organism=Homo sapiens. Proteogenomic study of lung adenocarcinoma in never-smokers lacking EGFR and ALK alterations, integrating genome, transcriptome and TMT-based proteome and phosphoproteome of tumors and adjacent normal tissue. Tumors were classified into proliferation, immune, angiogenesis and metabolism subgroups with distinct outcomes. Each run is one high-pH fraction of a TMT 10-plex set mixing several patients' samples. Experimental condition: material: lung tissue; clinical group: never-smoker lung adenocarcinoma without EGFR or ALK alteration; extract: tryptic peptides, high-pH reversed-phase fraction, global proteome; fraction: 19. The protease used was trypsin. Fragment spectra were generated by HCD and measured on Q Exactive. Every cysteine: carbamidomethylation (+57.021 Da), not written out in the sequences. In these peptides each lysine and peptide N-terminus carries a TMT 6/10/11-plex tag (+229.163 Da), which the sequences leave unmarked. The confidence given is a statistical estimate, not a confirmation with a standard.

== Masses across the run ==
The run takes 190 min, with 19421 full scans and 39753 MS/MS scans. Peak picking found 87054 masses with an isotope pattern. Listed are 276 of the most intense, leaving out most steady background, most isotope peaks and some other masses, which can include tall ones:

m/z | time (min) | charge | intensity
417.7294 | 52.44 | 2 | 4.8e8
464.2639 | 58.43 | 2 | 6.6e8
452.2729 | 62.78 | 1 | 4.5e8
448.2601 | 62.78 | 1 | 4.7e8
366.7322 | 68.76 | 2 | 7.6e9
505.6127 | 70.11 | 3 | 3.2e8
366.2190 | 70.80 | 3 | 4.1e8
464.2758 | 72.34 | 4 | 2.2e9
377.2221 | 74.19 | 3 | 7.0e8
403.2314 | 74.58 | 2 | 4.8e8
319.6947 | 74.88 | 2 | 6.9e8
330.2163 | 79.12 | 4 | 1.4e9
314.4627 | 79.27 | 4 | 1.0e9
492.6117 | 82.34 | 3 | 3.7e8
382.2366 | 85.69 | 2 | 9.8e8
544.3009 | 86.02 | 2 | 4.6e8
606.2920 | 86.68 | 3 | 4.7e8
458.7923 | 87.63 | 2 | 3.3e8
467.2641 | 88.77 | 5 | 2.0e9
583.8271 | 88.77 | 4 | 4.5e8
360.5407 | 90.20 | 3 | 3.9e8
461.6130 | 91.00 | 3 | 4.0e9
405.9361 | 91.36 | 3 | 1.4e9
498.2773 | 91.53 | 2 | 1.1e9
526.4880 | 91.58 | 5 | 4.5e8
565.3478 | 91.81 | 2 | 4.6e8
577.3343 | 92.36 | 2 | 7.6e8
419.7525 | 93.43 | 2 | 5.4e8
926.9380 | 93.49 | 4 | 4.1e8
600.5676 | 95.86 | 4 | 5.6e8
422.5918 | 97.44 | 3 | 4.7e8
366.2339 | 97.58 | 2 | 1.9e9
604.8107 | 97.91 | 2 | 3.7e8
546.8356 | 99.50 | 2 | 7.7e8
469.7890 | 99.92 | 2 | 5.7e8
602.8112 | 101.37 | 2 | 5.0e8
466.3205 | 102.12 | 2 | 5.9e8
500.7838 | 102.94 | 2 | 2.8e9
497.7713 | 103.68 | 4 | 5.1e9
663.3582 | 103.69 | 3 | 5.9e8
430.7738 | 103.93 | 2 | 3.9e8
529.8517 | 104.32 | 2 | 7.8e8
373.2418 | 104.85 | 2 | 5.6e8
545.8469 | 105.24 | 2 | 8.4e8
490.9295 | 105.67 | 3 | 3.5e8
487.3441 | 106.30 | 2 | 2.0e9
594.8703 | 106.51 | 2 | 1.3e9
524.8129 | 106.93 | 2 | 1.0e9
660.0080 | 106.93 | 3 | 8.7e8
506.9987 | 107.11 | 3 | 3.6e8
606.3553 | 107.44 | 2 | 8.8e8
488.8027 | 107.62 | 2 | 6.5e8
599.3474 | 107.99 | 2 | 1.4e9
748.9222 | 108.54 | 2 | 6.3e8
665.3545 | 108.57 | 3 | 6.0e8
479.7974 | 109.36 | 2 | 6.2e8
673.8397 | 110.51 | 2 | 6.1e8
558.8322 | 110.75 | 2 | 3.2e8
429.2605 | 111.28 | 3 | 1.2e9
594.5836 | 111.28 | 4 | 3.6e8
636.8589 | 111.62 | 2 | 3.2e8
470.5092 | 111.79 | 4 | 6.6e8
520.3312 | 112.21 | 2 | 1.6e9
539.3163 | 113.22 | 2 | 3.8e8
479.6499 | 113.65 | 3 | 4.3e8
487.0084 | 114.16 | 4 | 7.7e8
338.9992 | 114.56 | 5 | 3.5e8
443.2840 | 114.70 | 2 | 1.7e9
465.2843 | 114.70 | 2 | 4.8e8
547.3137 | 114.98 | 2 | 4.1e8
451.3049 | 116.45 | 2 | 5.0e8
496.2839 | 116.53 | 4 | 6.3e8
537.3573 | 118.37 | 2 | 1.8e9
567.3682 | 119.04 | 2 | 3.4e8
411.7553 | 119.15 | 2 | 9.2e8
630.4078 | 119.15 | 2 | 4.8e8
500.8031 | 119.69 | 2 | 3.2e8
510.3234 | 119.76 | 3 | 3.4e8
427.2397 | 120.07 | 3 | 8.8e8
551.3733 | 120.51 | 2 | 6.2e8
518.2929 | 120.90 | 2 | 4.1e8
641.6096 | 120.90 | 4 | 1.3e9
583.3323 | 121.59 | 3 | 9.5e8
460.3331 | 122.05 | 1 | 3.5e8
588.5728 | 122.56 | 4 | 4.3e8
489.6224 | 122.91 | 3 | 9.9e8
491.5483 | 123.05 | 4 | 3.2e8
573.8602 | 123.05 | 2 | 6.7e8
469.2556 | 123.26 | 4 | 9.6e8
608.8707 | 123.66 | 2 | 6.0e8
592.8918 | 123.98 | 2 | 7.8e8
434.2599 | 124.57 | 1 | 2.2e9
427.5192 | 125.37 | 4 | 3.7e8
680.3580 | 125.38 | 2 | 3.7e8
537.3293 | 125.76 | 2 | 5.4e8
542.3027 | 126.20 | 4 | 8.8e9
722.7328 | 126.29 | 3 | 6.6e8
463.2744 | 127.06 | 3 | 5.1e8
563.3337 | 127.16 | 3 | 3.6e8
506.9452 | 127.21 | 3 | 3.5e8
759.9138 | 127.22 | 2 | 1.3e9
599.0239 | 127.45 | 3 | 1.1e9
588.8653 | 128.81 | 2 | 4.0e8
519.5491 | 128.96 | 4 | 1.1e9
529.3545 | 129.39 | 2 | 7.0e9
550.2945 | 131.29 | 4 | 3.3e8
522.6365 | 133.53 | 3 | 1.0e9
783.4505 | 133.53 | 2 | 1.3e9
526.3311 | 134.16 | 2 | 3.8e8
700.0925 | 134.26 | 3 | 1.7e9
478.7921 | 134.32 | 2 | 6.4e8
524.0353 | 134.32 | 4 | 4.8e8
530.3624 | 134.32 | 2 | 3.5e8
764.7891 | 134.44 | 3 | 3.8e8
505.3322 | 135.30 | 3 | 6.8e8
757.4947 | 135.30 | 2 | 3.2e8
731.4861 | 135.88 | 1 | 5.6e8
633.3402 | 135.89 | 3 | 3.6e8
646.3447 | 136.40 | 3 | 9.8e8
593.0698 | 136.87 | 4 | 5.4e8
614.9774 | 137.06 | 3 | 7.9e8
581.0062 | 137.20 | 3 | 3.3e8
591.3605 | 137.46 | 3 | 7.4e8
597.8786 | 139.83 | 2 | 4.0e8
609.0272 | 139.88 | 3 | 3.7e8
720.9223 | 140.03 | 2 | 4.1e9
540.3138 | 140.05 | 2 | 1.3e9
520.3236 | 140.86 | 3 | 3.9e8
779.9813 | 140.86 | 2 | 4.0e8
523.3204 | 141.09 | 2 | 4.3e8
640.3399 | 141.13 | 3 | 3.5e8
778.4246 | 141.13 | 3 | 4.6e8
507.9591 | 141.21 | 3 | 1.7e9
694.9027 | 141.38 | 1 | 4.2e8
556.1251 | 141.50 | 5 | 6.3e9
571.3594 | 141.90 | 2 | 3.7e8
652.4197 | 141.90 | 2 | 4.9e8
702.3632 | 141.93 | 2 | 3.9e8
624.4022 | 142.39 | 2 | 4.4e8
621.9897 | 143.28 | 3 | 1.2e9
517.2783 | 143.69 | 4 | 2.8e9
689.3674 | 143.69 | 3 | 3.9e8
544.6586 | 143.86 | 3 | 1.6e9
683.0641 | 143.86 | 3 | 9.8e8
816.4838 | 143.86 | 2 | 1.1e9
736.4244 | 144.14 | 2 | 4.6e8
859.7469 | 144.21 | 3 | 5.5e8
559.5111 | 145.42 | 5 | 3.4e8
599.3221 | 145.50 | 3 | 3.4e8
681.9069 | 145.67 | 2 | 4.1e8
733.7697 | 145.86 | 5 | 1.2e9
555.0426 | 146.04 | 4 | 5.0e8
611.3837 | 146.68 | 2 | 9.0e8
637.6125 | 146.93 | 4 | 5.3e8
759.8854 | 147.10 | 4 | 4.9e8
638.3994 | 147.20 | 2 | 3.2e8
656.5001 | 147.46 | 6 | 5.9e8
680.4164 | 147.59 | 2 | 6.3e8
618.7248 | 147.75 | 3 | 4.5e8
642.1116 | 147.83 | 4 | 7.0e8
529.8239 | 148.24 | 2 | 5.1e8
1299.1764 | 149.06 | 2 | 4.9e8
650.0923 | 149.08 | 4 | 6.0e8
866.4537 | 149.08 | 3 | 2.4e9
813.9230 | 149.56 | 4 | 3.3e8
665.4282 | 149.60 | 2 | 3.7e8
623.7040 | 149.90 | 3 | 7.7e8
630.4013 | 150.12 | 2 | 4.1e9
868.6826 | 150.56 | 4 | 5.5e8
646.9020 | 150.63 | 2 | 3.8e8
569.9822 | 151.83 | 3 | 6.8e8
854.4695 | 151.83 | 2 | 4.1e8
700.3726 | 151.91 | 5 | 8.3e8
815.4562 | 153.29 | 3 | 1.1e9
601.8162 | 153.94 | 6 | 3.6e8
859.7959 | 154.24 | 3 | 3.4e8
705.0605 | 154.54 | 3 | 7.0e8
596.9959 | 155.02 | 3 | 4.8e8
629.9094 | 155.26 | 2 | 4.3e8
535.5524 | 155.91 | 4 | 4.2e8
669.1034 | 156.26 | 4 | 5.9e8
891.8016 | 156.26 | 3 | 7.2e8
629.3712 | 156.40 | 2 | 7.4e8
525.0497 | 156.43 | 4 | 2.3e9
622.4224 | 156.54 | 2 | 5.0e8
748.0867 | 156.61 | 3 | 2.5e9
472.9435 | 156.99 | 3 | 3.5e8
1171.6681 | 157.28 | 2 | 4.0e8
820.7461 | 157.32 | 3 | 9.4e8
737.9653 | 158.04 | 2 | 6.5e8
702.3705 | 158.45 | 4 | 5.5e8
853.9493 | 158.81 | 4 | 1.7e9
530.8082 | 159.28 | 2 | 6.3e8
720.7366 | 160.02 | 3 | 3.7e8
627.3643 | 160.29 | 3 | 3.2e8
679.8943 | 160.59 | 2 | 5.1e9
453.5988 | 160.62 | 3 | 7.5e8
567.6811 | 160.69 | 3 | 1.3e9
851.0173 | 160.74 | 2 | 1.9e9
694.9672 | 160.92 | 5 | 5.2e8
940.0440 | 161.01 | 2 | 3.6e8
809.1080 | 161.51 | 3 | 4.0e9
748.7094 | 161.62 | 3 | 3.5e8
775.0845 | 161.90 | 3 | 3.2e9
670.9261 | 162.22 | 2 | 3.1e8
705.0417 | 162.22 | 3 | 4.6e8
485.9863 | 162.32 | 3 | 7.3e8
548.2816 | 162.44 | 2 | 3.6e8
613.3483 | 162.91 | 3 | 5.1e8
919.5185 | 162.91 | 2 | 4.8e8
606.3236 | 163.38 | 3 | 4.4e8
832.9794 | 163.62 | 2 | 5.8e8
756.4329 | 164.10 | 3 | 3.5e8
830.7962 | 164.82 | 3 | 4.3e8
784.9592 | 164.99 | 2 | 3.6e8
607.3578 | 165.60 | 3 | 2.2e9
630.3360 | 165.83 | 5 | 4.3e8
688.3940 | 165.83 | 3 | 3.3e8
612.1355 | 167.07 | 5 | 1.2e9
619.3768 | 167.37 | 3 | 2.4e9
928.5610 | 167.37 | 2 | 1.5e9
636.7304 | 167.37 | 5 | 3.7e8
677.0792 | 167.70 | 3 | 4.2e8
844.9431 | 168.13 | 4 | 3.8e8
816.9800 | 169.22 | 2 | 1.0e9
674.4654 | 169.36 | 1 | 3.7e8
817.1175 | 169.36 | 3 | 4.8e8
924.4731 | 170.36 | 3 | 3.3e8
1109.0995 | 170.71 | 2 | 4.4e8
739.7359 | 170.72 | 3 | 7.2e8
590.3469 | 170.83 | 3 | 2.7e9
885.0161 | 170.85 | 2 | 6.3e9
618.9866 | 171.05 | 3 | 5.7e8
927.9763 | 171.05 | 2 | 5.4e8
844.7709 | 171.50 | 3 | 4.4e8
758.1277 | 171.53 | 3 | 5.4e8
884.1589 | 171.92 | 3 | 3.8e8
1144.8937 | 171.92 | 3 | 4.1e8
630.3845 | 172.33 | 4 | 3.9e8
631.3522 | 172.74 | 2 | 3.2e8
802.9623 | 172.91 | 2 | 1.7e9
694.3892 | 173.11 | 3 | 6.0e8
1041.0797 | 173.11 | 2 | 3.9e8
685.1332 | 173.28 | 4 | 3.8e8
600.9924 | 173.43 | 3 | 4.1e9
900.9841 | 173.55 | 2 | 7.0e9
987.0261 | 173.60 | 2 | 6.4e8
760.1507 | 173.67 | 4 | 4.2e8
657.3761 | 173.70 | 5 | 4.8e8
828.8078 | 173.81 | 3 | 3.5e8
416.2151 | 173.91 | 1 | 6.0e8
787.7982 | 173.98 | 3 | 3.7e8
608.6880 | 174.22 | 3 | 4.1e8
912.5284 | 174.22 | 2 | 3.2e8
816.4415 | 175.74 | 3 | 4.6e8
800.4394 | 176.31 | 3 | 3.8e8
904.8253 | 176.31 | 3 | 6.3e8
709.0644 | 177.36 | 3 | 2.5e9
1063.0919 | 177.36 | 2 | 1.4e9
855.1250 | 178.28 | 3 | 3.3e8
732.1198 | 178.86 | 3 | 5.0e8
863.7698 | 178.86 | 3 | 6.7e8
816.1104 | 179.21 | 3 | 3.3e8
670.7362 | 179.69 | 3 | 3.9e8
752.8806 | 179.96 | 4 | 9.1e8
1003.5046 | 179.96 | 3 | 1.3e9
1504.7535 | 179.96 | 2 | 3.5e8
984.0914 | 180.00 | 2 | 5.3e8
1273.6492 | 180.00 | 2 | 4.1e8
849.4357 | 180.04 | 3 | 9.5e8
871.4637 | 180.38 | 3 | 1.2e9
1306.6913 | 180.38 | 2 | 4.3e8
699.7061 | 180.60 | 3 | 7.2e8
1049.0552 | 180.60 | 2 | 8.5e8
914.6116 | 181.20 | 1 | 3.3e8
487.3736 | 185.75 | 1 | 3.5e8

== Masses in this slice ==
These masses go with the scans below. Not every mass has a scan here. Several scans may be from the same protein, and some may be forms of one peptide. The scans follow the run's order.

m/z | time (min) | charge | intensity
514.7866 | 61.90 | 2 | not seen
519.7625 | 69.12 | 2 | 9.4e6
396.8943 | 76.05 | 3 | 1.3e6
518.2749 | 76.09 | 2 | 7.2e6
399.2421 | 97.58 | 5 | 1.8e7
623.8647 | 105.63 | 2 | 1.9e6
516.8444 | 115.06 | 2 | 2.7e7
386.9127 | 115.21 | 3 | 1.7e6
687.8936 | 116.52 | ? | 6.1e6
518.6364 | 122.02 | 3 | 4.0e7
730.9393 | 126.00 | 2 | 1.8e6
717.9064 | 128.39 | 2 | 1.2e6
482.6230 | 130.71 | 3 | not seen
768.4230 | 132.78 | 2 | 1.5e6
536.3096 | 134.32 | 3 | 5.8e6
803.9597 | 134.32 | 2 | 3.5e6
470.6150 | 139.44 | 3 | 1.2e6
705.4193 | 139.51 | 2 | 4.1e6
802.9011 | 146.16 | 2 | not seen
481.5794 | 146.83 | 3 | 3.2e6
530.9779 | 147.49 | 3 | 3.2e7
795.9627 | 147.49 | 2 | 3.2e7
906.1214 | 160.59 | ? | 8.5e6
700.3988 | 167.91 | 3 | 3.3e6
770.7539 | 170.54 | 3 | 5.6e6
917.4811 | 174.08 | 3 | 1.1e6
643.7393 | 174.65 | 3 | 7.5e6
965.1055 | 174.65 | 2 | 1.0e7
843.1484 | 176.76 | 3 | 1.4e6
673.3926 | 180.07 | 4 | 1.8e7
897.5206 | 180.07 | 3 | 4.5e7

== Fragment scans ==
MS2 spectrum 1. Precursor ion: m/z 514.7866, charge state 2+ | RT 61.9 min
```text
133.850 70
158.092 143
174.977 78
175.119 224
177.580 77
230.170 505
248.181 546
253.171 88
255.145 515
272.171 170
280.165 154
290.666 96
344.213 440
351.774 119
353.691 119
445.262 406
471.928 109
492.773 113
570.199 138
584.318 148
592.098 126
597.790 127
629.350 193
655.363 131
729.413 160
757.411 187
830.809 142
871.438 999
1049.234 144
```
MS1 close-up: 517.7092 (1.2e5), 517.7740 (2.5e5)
Possible peptides:
- NTPSQPR - 0.98
Annotated peaks:
ion	m/z
y(2)-NH3+	255.145
intact tag	230.170
b(1)+	344.213
b(2)+	445.262
y(1)+	175.119
b(4)+	629.350
b(5)+	757.411
y(2)+	272.171
a(5)+	729.413
y(5)+	584.318
y(1)-NH3+	158.092

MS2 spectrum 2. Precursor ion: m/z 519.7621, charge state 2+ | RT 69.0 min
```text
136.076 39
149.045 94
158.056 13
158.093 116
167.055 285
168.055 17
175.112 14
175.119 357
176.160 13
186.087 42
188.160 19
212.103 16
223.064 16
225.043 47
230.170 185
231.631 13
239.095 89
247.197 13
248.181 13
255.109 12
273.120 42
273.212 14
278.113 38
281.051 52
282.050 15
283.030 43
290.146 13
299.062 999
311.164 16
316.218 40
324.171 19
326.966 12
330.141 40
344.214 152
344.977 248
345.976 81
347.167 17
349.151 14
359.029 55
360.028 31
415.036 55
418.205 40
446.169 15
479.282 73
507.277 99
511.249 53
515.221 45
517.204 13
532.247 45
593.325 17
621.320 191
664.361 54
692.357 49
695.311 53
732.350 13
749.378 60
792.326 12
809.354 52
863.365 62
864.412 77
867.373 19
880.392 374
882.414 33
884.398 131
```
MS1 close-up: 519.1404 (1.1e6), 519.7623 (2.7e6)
Possible peptides:
- NYNAGDR - 0.99
Annotated peaks:
ion	m/z
y(1)+	175.119
b(3)+	621.320
intact tag	230.170
b(1)+	344.214
y(1)-NH3+	158.093
b(2)+	507.277
b(6)+	864.412
a(2)+	479.282
b(5)+	749.378
a(4)+	664.361
y(6)+	695.311
parent-NH3++	511.249
b(4)+	692.357
y(5)+	532.247
y(5)-NH3+	515.221
y(2)-NH3+	273.120
y(4)+	418.205
a(1)+	316.218
y(3)-NH3+	330.141
imm. Y	136.076
a(3)+	593.325
y(3)+	347.167
internal YNA	349.151
y(2)+	290.146
b(5)-NH3+	732.350

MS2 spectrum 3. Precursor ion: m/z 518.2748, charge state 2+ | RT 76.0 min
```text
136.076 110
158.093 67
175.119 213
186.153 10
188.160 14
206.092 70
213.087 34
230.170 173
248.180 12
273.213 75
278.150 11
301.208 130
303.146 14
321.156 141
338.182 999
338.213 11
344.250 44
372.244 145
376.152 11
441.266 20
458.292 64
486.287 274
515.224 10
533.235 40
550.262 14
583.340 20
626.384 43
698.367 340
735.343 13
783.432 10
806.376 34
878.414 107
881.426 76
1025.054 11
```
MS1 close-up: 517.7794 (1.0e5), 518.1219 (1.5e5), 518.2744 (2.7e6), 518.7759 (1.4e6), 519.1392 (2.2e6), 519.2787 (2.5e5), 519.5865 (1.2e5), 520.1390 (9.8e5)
Possible peptides:
- AANPDYR - 0.99
Annotated peaks:
ion	m/z
y(2)+	338.182
b(5)+	698.367
b(3)+	486.287
y(1)+	175.119
intact tag	230.170
b(2)+	372.244
y(2)-NH3+	321.156
b(1)+	301.208
imm. Y	136.076
a(1)+	273.213
y(1)-NH3+	158.093
a(3)+	458.292
a(2)+	344.250
y(4)-NH3+	533.235
internal PD	213.087
b(4)+	583.340
y(4)+	550.262
y(6)+	735.343
internal PDY	376.152

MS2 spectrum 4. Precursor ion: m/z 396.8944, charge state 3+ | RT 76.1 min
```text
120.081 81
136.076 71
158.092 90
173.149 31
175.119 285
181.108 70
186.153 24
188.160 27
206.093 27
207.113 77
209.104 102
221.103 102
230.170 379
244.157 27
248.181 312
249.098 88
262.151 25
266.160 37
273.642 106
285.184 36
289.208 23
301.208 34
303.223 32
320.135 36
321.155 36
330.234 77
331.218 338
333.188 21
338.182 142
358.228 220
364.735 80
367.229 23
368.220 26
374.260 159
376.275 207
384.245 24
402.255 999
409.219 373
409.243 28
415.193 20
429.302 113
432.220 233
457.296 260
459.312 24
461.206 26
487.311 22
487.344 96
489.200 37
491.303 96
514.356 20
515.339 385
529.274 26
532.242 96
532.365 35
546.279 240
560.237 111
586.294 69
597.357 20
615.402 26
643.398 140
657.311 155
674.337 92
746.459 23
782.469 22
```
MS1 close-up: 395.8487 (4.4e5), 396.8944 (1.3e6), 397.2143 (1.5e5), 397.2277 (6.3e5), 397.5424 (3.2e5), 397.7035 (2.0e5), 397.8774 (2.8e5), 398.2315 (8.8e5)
Possible peptides:
- TAIQHAYR - 0.99
Annotated peaks:
ion	m/z
b(2)+	402.255
b(3)+	515.339
intact tag	230.170
y(3)+	409.219
b(1)+	331.218
y(1)+	175.119
y(4)+	546.279
a(2)+	374.260
y(5)-NH3+	657.311
y(2)+	338.182
b(4)+	643.398
y(4)++	273.642
internal HA	209.104
a(3)+	487.344
y(5)+	674.337
y(1)-NH3+	158.092
imm. Y	136.076
internal HA-CO	181.108
y(2)-NH3+	321.155
a(1)+	303.223
a(4)+	615.402
b(2)-H2O+	384.245

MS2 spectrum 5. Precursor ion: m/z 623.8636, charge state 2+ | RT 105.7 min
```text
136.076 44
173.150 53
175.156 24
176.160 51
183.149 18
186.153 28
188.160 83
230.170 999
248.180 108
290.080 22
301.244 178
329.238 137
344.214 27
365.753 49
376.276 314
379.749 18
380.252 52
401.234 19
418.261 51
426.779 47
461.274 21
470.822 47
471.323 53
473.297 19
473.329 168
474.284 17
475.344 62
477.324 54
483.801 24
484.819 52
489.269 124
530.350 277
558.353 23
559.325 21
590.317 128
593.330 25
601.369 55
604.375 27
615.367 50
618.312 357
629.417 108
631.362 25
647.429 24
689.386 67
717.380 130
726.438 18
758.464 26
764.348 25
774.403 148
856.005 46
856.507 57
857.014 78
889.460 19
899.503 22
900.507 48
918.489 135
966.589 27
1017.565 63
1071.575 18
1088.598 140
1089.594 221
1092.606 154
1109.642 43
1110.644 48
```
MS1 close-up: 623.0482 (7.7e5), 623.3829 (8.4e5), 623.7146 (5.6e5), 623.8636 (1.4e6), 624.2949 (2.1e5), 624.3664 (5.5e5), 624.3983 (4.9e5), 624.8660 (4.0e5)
Possible peptides:
- VCEVGPK - 0.99
Annotated peaks:
ion	m/z
intact tag	230.170
b(3)+	618.312
y(1)+	376.276
y(3)+	530.350
a(1)+	301.244
y(2)+	473.329
b(5)+	774.403
b(1)+	329.238
y(6)+	918.489
b(4)+	717.380
a(3)+	590.317
b(2)+	489.269
y(4)+	629.417
a(4)+	689.386
y(5)+	758.464
internal CE	290.080
a(2)+	461.274

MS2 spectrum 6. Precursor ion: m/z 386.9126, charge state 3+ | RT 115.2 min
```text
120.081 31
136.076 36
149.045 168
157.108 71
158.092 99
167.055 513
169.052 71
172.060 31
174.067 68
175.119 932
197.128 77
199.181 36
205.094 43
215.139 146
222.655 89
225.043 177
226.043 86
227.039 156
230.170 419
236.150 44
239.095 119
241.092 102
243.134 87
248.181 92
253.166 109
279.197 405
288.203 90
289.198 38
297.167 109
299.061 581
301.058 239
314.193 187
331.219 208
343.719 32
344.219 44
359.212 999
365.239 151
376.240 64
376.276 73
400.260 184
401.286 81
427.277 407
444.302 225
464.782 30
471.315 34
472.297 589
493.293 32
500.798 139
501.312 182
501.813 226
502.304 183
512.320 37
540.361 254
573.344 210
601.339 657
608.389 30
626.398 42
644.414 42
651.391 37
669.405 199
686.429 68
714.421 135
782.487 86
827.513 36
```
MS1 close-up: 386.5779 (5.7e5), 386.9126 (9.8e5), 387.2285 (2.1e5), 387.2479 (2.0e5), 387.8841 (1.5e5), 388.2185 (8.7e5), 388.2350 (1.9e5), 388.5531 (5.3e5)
Possible peptides:
- EIELLRR at M+1 - 0.99
Annotated peaks:
ion	m/z
b(1)+	359.212
y(1)+	175.119
b(3)+	601.339
b(2)+	472.297
intact tag	230.170
y(3)-NH3+	427.277
y(4)++	279.197
y(4)-NH3+	540.361
y(3)+	444.302
a(3)+	573.344
y(2)+	331.219
y(5)-NH3+	669.405
y(2)-NH3+	314.193
y(6)++	400.260
internal IE-CO	215.139
b(4)+	714.421
y(1)-NH3+	158.092
y(3)++	222.655
internal IE	243.134
y(6)-NH3+	782.487
y(1)-H2O+	157.108
y(5)+	686.429
y(5)++ M+1	344.219
internal ELLR	512.320
b(5)+	827.513
y(5)++	343.719

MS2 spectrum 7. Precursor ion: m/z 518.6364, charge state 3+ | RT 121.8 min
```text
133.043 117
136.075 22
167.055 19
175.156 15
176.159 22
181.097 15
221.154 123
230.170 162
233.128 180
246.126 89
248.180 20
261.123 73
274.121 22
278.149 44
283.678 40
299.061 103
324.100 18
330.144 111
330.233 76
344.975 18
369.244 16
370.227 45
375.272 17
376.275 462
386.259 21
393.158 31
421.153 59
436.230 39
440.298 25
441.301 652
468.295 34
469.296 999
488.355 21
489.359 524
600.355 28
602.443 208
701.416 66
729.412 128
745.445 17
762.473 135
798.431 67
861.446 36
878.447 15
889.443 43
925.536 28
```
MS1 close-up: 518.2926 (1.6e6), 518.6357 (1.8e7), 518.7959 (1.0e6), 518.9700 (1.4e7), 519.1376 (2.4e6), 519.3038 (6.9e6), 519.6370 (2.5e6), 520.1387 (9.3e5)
Possible peptides: no peptide assigned

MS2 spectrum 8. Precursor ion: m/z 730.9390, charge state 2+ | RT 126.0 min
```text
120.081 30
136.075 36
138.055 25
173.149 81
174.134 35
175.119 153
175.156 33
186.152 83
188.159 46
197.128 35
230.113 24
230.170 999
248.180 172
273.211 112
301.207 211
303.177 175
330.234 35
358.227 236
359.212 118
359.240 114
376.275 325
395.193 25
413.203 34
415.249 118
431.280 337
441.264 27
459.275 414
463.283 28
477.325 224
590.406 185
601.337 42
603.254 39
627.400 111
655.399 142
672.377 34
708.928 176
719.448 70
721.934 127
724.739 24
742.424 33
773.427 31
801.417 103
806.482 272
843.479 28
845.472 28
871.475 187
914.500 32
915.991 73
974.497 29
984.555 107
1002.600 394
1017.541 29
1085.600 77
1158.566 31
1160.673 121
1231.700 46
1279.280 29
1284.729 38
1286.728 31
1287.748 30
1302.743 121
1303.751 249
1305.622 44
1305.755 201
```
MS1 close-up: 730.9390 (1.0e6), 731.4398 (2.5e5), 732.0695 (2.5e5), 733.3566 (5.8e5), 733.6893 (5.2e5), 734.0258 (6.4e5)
Possible peptides:
- AGTPVSELTK - 0.99
Annotated peaks:
ion	m/z
intact tag	230.170
b(3)+	459.275
y(7)+	1002.600
a(3)+	431.280
y(1)+	376.275
y(5)+	806.482
b(2)+	358.227
y(2)+	477.325
b(1)+	301.207
b(7)+	871.475
y(3)+	590.406
b(5)+	655.399
parent-H2O++	721.934
y(9)+	1160.673
a(1)+	273.211
a(5)+	627.400
b(8)+	984.555
b(9)+	1085.600
y(4)+	719.448
a(2)+	330.234
internal PV	197.128
internal PVSE	413.203
b(6)+	742.424
a(7)+	843.479
b(3)-H2O+	441.264

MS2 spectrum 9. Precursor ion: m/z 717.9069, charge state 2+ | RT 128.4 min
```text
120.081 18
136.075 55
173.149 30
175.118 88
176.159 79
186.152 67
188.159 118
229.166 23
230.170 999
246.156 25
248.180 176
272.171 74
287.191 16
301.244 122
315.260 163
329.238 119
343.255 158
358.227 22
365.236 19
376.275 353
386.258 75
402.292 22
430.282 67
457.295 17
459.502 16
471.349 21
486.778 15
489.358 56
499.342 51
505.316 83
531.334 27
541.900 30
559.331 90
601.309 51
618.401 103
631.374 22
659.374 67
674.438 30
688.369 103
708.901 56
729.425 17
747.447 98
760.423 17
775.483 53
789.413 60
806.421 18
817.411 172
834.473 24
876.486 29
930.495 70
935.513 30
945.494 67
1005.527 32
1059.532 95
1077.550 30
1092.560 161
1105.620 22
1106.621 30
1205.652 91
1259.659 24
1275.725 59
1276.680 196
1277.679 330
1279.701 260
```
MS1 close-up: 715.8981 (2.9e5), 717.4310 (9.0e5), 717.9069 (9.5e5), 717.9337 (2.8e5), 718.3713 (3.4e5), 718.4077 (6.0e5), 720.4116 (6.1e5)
Possible peptides:
- LSEEELEK - 0.90
- LSEEEIEK - 0.05
I/L variants: identical fragment masses.
Annotated peaks, assuming the first:
ion	m/z
intact tag	230.170
y(1)+	376.275
b(5)+	817.411
a(1)+	315.260
y(7)+	1092.560
b(1)+	343.255
b(4)+	688.369
y(3)+	618.401
y(4)+	747.447
b(7)+	1059.532
b(3)+	559.331
y(2)+	505.316
b(6)+	930.495
b(2)+	430.282
a(5)+	789.413
parent-H2O++	708.901
y(6)+	1005.527
y(5)+	876.486
a(3)+	531.334
a(2)+	402.292
y(4)-H2O+	729.425

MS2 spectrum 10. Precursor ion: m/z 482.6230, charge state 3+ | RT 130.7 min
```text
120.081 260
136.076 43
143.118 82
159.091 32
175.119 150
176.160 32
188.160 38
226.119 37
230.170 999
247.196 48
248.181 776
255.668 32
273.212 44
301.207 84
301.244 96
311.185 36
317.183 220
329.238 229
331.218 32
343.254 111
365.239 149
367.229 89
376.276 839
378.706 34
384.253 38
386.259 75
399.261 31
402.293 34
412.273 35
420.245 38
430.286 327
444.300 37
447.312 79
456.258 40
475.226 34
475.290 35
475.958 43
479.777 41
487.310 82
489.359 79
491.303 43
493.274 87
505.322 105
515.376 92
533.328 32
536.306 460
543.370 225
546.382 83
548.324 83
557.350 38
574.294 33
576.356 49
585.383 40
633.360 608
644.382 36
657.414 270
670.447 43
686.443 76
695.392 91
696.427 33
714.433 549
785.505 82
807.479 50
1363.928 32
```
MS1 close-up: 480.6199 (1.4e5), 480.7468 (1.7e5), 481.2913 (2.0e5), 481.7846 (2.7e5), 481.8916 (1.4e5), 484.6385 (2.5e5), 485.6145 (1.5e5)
Possible peptides:
- VTLNGVPCK - 0.99
Annotated peaks:
ion	m/z
intact tag	230.170
y(1)+	376.276
y(3)+	633.360
b(5)+	714.433
y(2)+	536.306
b(2)+	430.286
b(4)+	657.414
b(1)+	329.238
b(3)+	543.370
y(3)++	317.183
a(1)+	301.244
a(3)+	515.376
a(5)+	686.443
b(2)-H2O+	412.273
a(2)+	402.293
b(5)-H2O+	696.427

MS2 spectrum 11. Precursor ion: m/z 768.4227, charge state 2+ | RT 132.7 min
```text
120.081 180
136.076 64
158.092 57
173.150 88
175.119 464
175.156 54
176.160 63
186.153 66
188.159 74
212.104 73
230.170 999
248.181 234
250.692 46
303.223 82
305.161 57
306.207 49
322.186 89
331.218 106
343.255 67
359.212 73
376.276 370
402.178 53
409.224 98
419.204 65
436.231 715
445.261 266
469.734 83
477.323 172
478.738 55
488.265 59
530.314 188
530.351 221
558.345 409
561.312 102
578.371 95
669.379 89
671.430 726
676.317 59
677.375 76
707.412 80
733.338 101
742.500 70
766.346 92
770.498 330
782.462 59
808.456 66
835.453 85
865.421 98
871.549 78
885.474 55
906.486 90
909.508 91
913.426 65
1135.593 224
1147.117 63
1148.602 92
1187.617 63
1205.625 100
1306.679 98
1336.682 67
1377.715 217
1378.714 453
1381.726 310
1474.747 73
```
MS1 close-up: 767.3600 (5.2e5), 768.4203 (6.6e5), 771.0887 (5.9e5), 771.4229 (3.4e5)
Possible peptides:
- TGGIIVTNDNFR - 0.99
Annotated peaks:
ion	m/z
intact tag	230.170
b(5)+	671.430
y(3)+	436.231
y(1)+	175.119
b(4)+	558.345
b(6)+	770.498
b(3)+	445.261
a(4)+	530.351
imm. F	120.081
b(1)+	331.218
y(11)+	1205.625
y(7)+	865.421
y(10)+	1148.602
y(6)+	766.346
y(2)+	322.186
a(1)+	303.223
b(7)+	871.549
a(6)+	742.500
y(3)-NH3+	419.204
y(11)-H2O+	1187.617
y(1)-NH3+	158.092
y(2)-NH3+	305.161

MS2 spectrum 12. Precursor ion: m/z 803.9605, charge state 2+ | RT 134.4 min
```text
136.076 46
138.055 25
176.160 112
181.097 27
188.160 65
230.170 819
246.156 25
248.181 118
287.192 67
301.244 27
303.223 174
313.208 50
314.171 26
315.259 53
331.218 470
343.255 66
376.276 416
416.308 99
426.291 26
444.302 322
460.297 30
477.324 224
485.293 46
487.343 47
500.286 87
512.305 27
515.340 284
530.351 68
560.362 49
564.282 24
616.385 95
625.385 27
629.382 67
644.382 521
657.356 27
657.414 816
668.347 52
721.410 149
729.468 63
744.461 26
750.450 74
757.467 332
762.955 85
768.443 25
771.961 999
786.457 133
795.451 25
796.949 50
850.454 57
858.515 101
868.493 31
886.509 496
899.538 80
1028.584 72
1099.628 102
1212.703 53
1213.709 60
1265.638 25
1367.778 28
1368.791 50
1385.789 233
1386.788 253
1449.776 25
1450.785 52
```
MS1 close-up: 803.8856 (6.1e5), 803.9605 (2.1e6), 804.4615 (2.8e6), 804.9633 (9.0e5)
Possible peptides:
- TIAELEPM(ox)TK - 0.99
Annotated peaks:
ion	m/z
parent-CH4SO++	771.961
intact tag	230.170
y(4)-CH4SO+	657.414
b(4)+	644.382
b(6)+	886.509
b(1)+	331.218
y(1)+	376.276
b(5)+	757.467
b(2)+	444.302
b(3)+	515.340
y(2)+	477.324
a(1)+	303.223
y(4)+	721.410
y(5)-CH4SO+	786.457
y(8)-CH4SO+	1099.628
a(6)+	858.515
a(2)+	416.308
a(4)+	616.385
y(6)-CH4SO+	899.538
y(7)-CH4SO+	1028.584
a(5)+	729.468
y(9)-CH4SO+ M+1	1213.709
y(5)+	850.454
y(9)-CH4SO+	1212.703
y(3)-CH4SO+	560.362
a(3)+	487.343
b(6)-H2O+	868.493
y(2)-NH3+	460.297
internal IAE	314.171
b(2)-H2O+	426.291
parent-NH3++	795.451

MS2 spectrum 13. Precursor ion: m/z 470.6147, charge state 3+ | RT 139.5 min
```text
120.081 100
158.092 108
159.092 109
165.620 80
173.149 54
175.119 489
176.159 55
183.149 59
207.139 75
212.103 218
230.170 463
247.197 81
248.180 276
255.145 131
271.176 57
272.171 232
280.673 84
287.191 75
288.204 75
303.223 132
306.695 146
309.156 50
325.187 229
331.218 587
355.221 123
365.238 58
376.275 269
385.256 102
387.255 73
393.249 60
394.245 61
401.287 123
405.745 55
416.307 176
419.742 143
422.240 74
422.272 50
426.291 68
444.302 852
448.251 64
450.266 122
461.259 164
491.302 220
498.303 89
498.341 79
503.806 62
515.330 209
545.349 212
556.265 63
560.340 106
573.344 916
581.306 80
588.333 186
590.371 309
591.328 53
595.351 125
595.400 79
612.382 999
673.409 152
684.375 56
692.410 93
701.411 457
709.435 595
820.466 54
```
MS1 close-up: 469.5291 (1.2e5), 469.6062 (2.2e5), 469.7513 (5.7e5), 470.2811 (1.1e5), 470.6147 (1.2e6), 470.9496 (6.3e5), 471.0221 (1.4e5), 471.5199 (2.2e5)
Possible peptides:
- TLEQPPNLLR - 0.99
Annotated peaks:
ion	m/z
y(5)+	612.382
b(3)+	573.344
b(2)+	444.302
y(6)+	709.435
b(1)+	331.218
y(1)+	175.119
intact tag	230.170
internal PNL	325.187
internal PN	212.103
a(3)+	545.349
y(4)+	515.330
a(2)+	416.307
y(5)++	306.695
a(1)+	303.223
y(5)-NH3+	595.351
y(3)+	401.287
y(6)++	355.221
y(1)-NH3+	158.092
y(6)-NH3+	692.410
y(4)-NH3+	498.303
y(2)+	288.204
internal PPNL	422.240
b(2)-H2O+	426.291
y(2)-NH3+	271.176
b(4)-NH3+	684.375
y(7)-NH3+	820.466
internal PPN	309.156

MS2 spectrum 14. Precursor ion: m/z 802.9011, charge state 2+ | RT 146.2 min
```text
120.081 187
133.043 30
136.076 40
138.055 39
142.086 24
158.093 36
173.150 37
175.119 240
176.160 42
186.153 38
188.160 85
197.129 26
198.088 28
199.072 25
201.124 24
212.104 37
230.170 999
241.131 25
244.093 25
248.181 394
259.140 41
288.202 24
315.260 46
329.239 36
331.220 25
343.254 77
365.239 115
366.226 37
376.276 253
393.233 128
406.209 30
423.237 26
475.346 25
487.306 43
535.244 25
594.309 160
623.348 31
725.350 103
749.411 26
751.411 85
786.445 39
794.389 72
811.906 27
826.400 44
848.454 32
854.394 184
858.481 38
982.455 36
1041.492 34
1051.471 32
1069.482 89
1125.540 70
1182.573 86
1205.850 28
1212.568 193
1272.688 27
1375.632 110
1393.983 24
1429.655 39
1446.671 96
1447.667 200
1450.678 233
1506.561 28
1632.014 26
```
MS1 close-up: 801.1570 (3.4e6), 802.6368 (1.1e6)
Possible peptides:
- YSNMEQSLFTR - 0.99
Annotated peaks:
ion	m/z
intact tag	230.170
y(1)+	175.119
y(10)+	1212.568
imm. F	120.081
b(5)+	854.394
b(3)+	594.309
b(1)+	393.233
a(1)+	365.239
b(4)+	725.350
b(7)+	1069.482
b(8)+	1182.573
y(6)+	751.411
parent-NH3++	794.389
y(9)+	1125.540
a(5)+	826.400
y(2)-NH3+	259.140
imm. Y	136.076
b(6)+	982.455
y(1)-NH3+	158.093
a(7)+	1041.492
b(7)-H2O+	1051.471
y(5)+	623.348
y(3)-NH3+	406.209
y(3)+	423.237

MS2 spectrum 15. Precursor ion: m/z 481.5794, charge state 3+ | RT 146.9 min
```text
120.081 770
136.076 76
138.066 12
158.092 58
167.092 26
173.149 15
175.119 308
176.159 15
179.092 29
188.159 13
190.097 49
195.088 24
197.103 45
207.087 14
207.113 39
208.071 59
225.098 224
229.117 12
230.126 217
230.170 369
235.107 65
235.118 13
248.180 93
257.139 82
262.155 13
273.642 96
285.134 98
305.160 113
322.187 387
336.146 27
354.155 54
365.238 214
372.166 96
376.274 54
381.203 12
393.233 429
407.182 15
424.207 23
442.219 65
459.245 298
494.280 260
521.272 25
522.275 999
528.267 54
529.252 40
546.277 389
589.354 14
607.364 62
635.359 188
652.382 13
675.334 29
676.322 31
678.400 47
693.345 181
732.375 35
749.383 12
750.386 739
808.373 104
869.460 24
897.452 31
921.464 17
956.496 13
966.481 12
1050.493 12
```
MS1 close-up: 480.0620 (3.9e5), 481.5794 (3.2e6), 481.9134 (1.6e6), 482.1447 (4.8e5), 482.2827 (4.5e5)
Possible peptides:
- YELDFSHFR - 0.99
Annotated peaks:
ion	m/z
b(2)+	522.275
imm. F	120.081
b(4)+	750.386
b(1)+	393.233
y(4)+	546.277
y(2)+	322.187
intact tag	230.170
y(1)+	175.119
y(3)+	459.245
a(2)+	494.280
internal SH	225.098
y(3)++	230.126
a(1)+	365.238
b(3)+	635.359
y(5)+	693.345
y(2)-NH3+	305.160
y(6)+	808.373
internal HF	285.134
y(4)++	273.642
internal FSH	372.166
internal HF-CO	257.139
imm. Y	136.076
y(3)-NH3+	442.219
internal FS	235.107
a(3)+	607.364
y(1)-NH3+	158.092
y(4)-H2O+	528.267
internal FSH-H2O	354.155
internal SH-CO	197.103
y(4)-NH3+	529.252
internal FS-CO	207.113
b(4)-H2O+	732.375
b(5)+	897.452
y(5)-NH3+	676.322
y(5)-H2O+	675.334
a(5)+	869.460
y(7)+	921.464
internal SH-H2O	207.087
b(6)-H2O+	966.481
internal LD	229.117
y(8)+	1050.493

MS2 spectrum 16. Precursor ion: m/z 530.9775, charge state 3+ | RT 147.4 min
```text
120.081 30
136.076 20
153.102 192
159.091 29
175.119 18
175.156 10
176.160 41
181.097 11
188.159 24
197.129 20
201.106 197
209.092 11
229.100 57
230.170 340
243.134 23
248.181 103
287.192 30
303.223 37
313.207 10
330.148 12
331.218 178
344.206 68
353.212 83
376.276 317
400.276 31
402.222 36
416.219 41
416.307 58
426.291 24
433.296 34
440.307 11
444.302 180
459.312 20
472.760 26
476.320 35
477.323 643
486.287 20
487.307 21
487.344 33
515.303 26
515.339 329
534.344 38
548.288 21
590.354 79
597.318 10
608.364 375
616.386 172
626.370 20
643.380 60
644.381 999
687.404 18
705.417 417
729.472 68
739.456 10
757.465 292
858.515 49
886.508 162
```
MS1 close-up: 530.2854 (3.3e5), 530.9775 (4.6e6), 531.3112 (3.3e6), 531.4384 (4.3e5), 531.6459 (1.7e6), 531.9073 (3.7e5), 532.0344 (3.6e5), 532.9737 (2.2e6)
Against scan 12, this peptide measures about 16.00 Da lighter. Shared peaks include scan 12's b(1)+, b(2)+, b(3)+, b(4)+, b(5)+, b(6)+, y(1)+ and y(2)+. Shifted by that mass: scan 12's y(4)+ to 705.417.
Possible peptides:
- TIAELEPMTK - 0.99
Annotated peaks:
ion	m/z
b(4)+	644.381
y(2)+	477.323
y(4)+	705.417
y(3)+	608.364
intact tag	230.170
b(3)+	515.339
y(1)+	376.276
b(5)+	757.465
internal PM-CO	201.106
b(2)+	444.302
b(1)+	331.218
a(4)+	616.386
b(6)+	886.508
y(4)++	353.212
y(3)-H2O+	590.354
y(4)-H2O++	344.206
a(5)+	729.472
a(2)+	416.307
internal PM	229.100
a(6)+	858.515
a(1)+	303.223
a(3)+	487.344
b(2)-H2O+	426.291
internal EL	243.134
b(4)-H2O+	626.370
y(2)-H2O+	459.312
y(4)-H2O+	687.404
internal PMT	330.148
b(5)-H2O+	739.456

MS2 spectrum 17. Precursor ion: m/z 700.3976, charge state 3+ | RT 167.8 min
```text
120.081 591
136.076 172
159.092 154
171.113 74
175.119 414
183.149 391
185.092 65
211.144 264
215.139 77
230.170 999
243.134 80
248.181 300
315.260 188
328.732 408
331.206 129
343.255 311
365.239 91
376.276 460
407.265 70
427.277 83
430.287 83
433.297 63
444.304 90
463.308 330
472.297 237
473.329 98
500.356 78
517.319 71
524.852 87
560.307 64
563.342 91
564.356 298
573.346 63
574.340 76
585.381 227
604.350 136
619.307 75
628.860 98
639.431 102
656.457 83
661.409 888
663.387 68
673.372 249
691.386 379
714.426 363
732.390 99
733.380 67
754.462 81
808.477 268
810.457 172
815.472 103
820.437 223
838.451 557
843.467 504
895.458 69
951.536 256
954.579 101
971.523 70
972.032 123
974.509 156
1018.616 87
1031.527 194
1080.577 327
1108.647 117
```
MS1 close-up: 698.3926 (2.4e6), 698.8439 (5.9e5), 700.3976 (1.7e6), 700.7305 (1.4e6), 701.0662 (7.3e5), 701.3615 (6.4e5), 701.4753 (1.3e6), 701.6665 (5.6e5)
Possible peptides:
- IELEEMGPSLDLVLRR - 0.99
Annotated peaks:
ion	m/z
intact tag	230.170
b(5)+	843.467
y(1)+	175.119
y(5)++	328.732
b(4)+	714.426
b(1)+	343.255
b(2)+	472.297
b(3)+	585.381
b(7)+	1031.527
a(1)+	315.260
b(6)+	974.509
y(10)-NH3+	1108.647
a(5)+	815.472
y(5)-NH3+	639.431
y(8)-NH3+	954.579
y(11)++	628.860
y(10)++	563.342
y(3)+	444.304
y(3)-NH3+	427.277
y(5)+	656.457
y(6)-NH3+	754.462

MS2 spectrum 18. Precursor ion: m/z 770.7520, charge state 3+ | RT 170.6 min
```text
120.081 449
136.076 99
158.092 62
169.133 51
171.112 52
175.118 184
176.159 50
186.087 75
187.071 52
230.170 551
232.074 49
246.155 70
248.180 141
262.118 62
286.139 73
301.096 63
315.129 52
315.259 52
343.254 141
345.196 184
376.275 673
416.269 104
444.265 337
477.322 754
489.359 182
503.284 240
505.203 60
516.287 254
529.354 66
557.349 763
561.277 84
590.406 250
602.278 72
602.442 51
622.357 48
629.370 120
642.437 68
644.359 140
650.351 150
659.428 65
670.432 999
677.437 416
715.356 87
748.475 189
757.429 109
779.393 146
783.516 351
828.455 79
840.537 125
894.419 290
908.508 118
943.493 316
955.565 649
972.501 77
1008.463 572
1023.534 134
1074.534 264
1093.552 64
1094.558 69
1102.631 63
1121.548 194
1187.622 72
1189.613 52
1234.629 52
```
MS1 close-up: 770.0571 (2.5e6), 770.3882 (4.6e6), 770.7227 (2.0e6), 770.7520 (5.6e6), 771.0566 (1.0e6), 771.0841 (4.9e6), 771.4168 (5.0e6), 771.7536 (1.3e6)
Possible peptides:
- DVILLGDFNADCASLTK - 0.99
Annotated peaks:
ion	m/z
b(4)+	670.432
b(3)+	557.349
y(2)+	477.322
y(1)+	376.275
b(7)+	955.565
intact tag	230.170
imm. F	120.081
y(4)+	677.437
b(5)+	783.516
b(2)+	444.265
y(3)+	590.406
y(5)+	748.475
b(1)+	345.196
y(7)+	1023.534
b(6)+	840.537
y(6)+	908.508
a(2)+	416.269
internal NA	186.087
internal LGD	286.139
a(4)+	642.437
a(3)+	529.354
y(4)-H2O+	659.428
b(8)+	1102.631
internal FN	262.118
internal NA-CO	158.092
internal AD	187.071
internal LG	171.112
internal CA	232.074

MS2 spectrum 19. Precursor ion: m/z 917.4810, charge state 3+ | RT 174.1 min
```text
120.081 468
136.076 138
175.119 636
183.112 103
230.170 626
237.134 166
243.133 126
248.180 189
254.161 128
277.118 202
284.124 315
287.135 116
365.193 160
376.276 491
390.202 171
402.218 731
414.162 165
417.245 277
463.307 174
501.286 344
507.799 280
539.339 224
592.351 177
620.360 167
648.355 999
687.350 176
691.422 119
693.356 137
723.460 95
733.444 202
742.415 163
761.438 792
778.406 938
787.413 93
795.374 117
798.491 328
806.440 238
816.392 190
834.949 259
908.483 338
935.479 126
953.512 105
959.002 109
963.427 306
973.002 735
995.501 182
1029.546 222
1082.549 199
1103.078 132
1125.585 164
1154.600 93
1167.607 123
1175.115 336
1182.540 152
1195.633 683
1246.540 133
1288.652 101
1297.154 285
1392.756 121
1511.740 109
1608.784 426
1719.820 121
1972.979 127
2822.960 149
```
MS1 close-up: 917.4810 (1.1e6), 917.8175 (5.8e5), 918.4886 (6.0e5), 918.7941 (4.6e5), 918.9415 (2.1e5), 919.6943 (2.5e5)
Possible peptides:
- GDVFIPRQPSNDLFEIFEIER - 0.99
Annotated peaks:
ion	m/z
b(4)+	648.355
b(12)++	778.406
b(5)+	761.438
b(15)++	973.002
b(2)+	402.218
y(9)+	1195.633
y(1)+	175.119
intact tag	230.170
imm. F	120.081
y(13)+	1608.784
b(3)+	501.286
b(14)++	908.483
y(19)++	1175.115
b(7)++	507.799
y(3)+	417.245
b(13)++	834.949
y(6)+	806.440
b(16)++	1029.546
a(5)+	733.444
internal FE	277.118
y(8)+	1082.549
y(16)++	995.501
internal LFE	390.202
b(9)++	620.360
internal PSND	414.162
y(18)++	1125.585
y(5)+	693.356
b(17)++	1103.078
internal PR	254.161
y(16)-NH3+	1972.979
internal EI	243.133
y(7)+	935.479
b(18)++	1167.607
y(14)-NH3+	1719.820
y(2)-NH3+	287.135
y(12)+	1511.740
b(20)++	1288.652

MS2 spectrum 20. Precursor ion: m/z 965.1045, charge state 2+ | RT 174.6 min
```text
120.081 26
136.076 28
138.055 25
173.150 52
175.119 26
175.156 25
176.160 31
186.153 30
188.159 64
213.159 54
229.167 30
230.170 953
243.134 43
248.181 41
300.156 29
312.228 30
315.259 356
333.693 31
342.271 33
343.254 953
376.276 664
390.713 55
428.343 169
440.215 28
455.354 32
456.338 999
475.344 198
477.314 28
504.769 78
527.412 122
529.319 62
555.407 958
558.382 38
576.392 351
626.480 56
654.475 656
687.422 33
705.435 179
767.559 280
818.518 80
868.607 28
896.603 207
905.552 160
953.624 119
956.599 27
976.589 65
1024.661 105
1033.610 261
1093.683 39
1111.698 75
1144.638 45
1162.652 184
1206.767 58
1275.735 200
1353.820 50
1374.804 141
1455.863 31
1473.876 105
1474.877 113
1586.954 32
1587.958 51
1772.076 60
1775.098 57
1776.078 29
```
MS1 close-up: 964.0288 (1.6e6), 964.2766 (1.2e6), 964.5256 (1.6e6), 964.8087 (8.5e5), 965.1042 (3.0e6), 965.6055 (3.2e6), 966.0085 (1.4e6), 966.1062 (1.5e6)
Possible peptides:
- LIVVLEGASLETVK - 0.99
Annotated peaks:
ion	m/z
b(2)+	456.338
b(3)+	555.407
b(1)+	343.254
intact tag	230.170
y(1)+	376.276
b(4)+	654.475
a(1)+	315.259
y(3)+	576.392
b(5)+	767.559
y(8)+	1033.610
b(6)+	896.603
y(10)+	1275.735
y(2)+	475.344
y(9)+	1162.652
y(4)+	705.435
a(2)+	428.343
y(6)+	905.552
y(11)+	1374.804
a(3)+	527.412
b(7)+	953.624
y(12)+ M+1	1474.877
y(12)+	1473.876
b(8)+	1024.661
y(5)+	818.518
b(9)+	1111.698
y(7)+	976.589
b(10)-H2O+	1206.767
a(4)+	626.480
internal IV	213.159
y(13)+ M+1	1587.958
b(11)+	1353.820
y(9)-H2O+	1144.638
internal LE	243.134
b(9)-H2O+	1093.683
y(3)-H2O+	558.382
y(4)-H2O+	687.422
y(13)+	1586.954
y(12)-H2O+	1455.863
internal IVV	312.228
internal LEG	300.156
a(6)+	868.607
parent-NH3++	956.599

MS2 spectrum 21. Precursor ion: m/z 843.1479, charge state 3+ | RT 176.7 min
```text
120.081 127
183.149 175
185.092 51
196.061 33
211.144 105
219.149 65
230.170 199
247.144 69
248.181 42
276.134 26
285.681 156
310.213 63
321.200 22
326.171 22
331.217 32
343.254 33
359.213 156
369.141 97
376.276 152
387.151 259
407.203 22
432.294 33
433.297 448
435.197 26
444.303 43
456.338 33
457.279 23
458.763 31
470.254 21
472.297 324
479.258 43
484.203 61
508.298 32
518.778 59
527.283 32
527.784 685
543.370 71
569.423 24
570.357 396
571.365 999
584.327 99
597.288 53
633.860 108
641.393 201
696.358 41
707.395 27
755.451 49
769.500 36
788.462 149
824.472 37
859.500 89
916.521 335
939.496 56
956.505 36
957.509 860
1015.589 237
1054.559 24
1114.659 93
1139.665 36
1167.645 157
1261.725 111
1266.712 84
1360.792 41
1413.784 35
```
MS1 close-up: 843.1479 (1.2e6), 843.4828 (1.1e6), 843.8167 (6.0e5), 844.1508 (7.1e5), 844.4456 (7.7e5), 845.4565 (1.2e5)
Possible peptides:
- ELVPSSDPIVFVVGAFAHGK - 0.99
Annotated peaks:
ion	m/z
b(3)+	571.365
b(7)+	957.509
y(2)+	433.297
y(3)+	570.357
y(7)+	916.521
b(2)+	472.297
internal PSSD	387.151
y(8)+	1015.589
y(4)+	641.393
intact tag	230.170
internal PI-CO	183.149
b(9)+	1167.645
b(1)+	359.213
y(3)++	285.681
y(1)+	376.276
y(5)+	788.462
imm. F	120.081
y(10)+	1261.725
internal PI	211.144
y(9)+	1114.659
y(6)+	859.500
b(10)+	1266.712
a(3)+	543.370
internal VF	247.144
internal VF-CO	219.149
internal LVP	310.213
internal PSSDP	484.203
b(7)-H2O+	939.496
internal PSSDPI	597.288
internal PS	185.092
b(5)+	755.451
a(2)+	444.303
y(11)+	1360.792
b(6)-H2O+	824.472
b(11)+	1413.784
y(8)++	508.298
a(1)+	331.217
y(7)++	458.763
internal GAF	276.134
b(8)+	1054.559
internal PIVF	457.279
y(4)++	321.200
internal DPI	326.171

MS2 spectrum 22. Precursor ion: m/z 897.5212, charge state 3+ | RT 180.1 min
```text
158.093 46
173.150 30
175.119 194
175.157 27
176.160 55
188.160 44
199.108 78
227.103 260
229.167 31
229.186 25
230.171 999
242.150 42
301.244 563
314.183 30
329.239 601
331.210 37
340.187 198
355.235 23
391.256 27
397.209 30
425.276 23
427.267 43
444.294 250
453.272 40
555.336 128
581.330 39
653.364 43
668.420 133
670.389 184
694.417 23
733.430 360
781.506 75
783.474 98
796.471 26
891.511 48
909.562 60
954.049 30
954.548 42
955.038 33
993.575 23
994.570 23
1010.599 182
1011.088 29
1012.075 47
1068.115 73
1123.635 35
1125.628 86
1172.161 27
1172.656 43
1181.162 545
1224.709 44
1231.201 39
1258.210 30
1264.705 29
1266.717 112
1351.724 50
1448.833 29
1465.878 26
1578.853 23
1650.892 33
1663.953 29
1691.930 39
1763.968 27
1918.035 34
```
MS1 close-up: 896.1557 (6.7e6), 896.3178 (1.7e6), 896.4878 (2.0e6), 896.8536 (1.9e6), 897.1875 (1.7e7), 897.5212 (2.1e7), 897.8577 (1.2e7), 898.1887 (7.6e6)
Possible peptides:
- VPEILQLSDALRDNILPELGVR at M+1 - 0.99
Annotated peaks:
ion	m/z
intact tag	230.171
b(1)+	329.239
a(1)+	301.244
y(21)++	1181.162
y(13)++	733.430
internal PE	227.103
y(4)+	444.294
internal PEI	340.187
y(1)+	175.119
y(6)+	670.389
y(9)+	1010.599
b(4)+	668.420
b(3)+	555.336
y(7)+	783.474
y(10)+	1125.628
internal PE-CO	199.108
b(5)+	781.506
y(19)++	1068.115
b(6)+	909.562
parent-NH3+++	891.511
y(1)-NH3+	158.093
b(9)+	1224.709
y(6)-NH3+	653.364
y(21)-NH3++	1172.656
y(4)-NH3+	427.267
internal LQ	242.150
b(15)++ M+1	954.548
internal PEIL	453.272
internal PEILQ	581.330
y(3)+	331.210
b(18)++	1123.635
y(17)++	955.038
y(15)-NH3+	1650.892
internal PELG	397.209
y(3)-NH3+	314.183
b(15)++	954.049
y(13)-NH3+	1448.833
y(11)-NH3+	1264.705
y(21)-H2O++	1172.161
y(16)-NH3+	1763.968
internal ILQ	355.235
internal PEILQL	694.417
y(9)-NH3+ M+1	994.570
y(9)-NH3+	993.575

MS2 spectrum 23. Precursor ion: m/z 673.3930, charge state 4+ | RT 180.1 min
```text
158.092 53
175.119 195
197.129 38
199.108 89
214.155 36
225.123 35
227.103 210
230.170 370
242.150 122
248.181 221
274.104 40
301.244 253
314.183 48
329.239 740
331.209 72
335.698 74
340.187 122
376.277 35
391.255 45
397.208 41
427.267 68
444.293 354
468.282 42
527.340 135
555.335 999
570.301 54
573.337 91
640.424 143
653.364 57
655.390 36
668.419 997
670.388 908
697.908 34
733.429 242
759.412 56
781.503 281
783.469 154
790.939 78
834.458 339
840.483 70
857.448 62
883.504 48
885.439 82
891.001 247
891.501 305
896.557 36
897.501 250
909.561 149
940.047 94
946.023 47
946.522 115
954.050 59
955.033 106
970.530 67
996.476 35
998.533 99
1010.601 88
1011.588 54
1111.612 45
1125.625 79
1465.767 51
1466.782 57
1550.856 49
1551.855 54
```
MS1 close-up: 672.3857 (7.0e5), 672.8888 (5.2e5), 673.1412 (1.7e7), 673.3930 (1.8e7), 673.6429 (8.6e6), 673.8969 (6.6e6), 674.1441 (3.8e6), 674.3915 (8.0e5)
Possible peptides:
- VPEILQLSDALRDNILPELGVR at M+1 - 0.99
Annotated peaks:
ion	m/z
b(3)+	555.335
b(4)+	668.419
y(6)+	670.388
b(1)+	329.239
intact tag	230.170
y(4)+	444.293
y(15)++	834.458
y(16)++ M+1	891.501
b(5)+	781.503
a(1)+	301.244
b(14)++	897.501
y(16)++	891.001
y(13)++	733.429
internal PE	227.103
y(1)+	175.119
y(7)+	783.469
b(6)+	909.561
a(4)+	640.424
a(3)+	527.340
internal LQ	242.150
internal PEI	340.187
y(17)-NH3++	946.522
y(17)++	955.033
y(5)+	573.337
internal PE-CO	199.108
y(9)+	1010.601
y(10)+	1125.625
y(14)++	790.939
y(6)++	335.698
y(3)+	331.209
b(13)++	840.483
y(4)-NH3+	427.267
b(15)++	954.050
y(6)-NH3+	653.364
y(1)-NH3+	158.092
y(3)-NH3+	314.183
y(17)-H2O++	946.023
internal PELG	397.208
internal SDA	274.104
y(8)+	896.557
internal LQ-CO	214.155
y(12)++	697.908

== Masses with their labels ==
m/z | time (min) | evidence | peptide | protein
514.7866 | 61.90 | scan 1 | NTPSQPR | EIF4G1
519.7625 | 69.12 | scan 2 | NYNAGDR | LYZ
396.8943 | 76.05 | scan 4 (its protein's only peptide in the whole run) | TAIQHAYR | TPCN1 (rests on one peptide)
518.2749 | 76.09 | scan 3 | AANPDYR | PLXNB2
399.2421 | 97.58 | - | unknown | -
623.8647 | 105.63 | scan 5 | VCEVGPK | FOXK1
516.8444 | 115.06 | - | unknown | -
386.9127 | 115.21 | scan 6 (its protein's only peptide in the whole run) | EIELLRR at M+1 | SRCAP (rests on one peptide)
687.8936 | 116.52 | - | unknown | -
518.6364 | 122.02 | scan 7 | unknown | -
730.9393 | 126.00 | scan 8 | AGTPVSELTK | N4BP1
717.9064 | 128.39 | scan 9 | LSEEELEK | EIF4G1 (or a close relative)
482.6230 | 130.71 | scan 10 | VTLNGVPCK | PLXNB2
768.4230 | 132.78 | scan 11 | TGGIIVTNDNFR | N4BP1
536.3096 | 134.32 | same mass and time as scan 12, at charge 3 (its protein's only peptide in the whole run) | TIAELEPM(ox)TK | VSIG1 (rests on one peptide)
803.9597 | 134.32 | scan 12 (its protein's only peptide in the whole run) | TIAELEPM(ox)TK | VSIG1 (rests on one peptide)
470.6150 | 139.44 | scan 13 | TLEQPPNLLR | EIF4G1
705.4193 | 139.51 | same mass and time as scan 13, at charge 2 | TLEQPPNLLR | EIF4G1
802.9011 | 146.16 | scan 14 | YSNMEQSLFTR | AQR
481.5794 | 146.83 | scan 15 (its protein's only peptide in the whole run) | YELDFSHFR | TLR2 (rests on one peptide)
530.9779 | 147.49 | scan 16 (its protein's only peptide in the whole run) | TIAELEPMTK | VSIG1 (rests on one peptide)
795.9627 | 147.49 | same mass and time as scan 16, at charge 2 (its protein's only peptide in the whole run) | TIAELEPMTK | VSIG1 (rests on one peptide)
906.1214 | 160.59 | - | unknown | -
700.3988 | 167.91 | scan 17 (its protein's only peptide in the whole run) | IELEEMGPSLDLVLRR | RPF2 (rests on one peptide)
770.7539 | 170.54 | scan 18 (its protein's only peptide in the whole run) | DVILLGDFNADCASLTK | DNASE1L1 (rests on one peptide)
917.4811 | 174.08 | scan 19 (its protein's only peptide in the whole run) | GDVFIPRQPSNDLFEIFEIER | NPNT (rests on one peptide)
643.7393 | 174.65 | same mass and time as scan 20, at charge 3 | LIVVLEGASLETVK | EMG1
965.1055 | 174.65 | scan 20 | LIVVLEGASLETVK | EMG1
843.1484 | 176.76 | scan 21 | ELVPSSDPIVFVVGAFAHGK | EMG1
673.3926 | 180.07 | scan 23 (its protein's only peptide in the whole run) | VPEILQLSDALRDNILPELGVR at M+1 | CARS1 (rests on one peptide)
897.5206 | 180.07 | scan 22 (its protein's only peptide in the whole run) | VPEILQLSDALRDNILPELGVR at M+1 | CARS1 (rests on one peptide)

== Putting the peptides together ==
- Scans 1, 9 and 13: 3 peptides of Eukaryotic translation initiation factor 4 gamma 1 (EIF4G1, Q04637). These scans cover residues 42-48, 1237-1244 and 1534-1543 of its 1599 residues. 1 of the peptides could also come from a close relative.
- Scans 3 and 10: 2 peptides of Plexin-B2 (PLXNB2, O15031). These scans cover residues 772-778 and 930-938 of its 1838 residues.
- Scans 8 and 11: 2 peptides of NEDD4-binding protein 1 (N4BP1, O75113). These scans cover residues 240-249 and 715-726 of its 896 residues.
- Scans 20 and 21: 2 peptides of Ribosomal RNA small subunit methyltransferase NEP1 (EMG1, Q92979). These scans cover residues 43-56 and 188-207 of its 244 residues.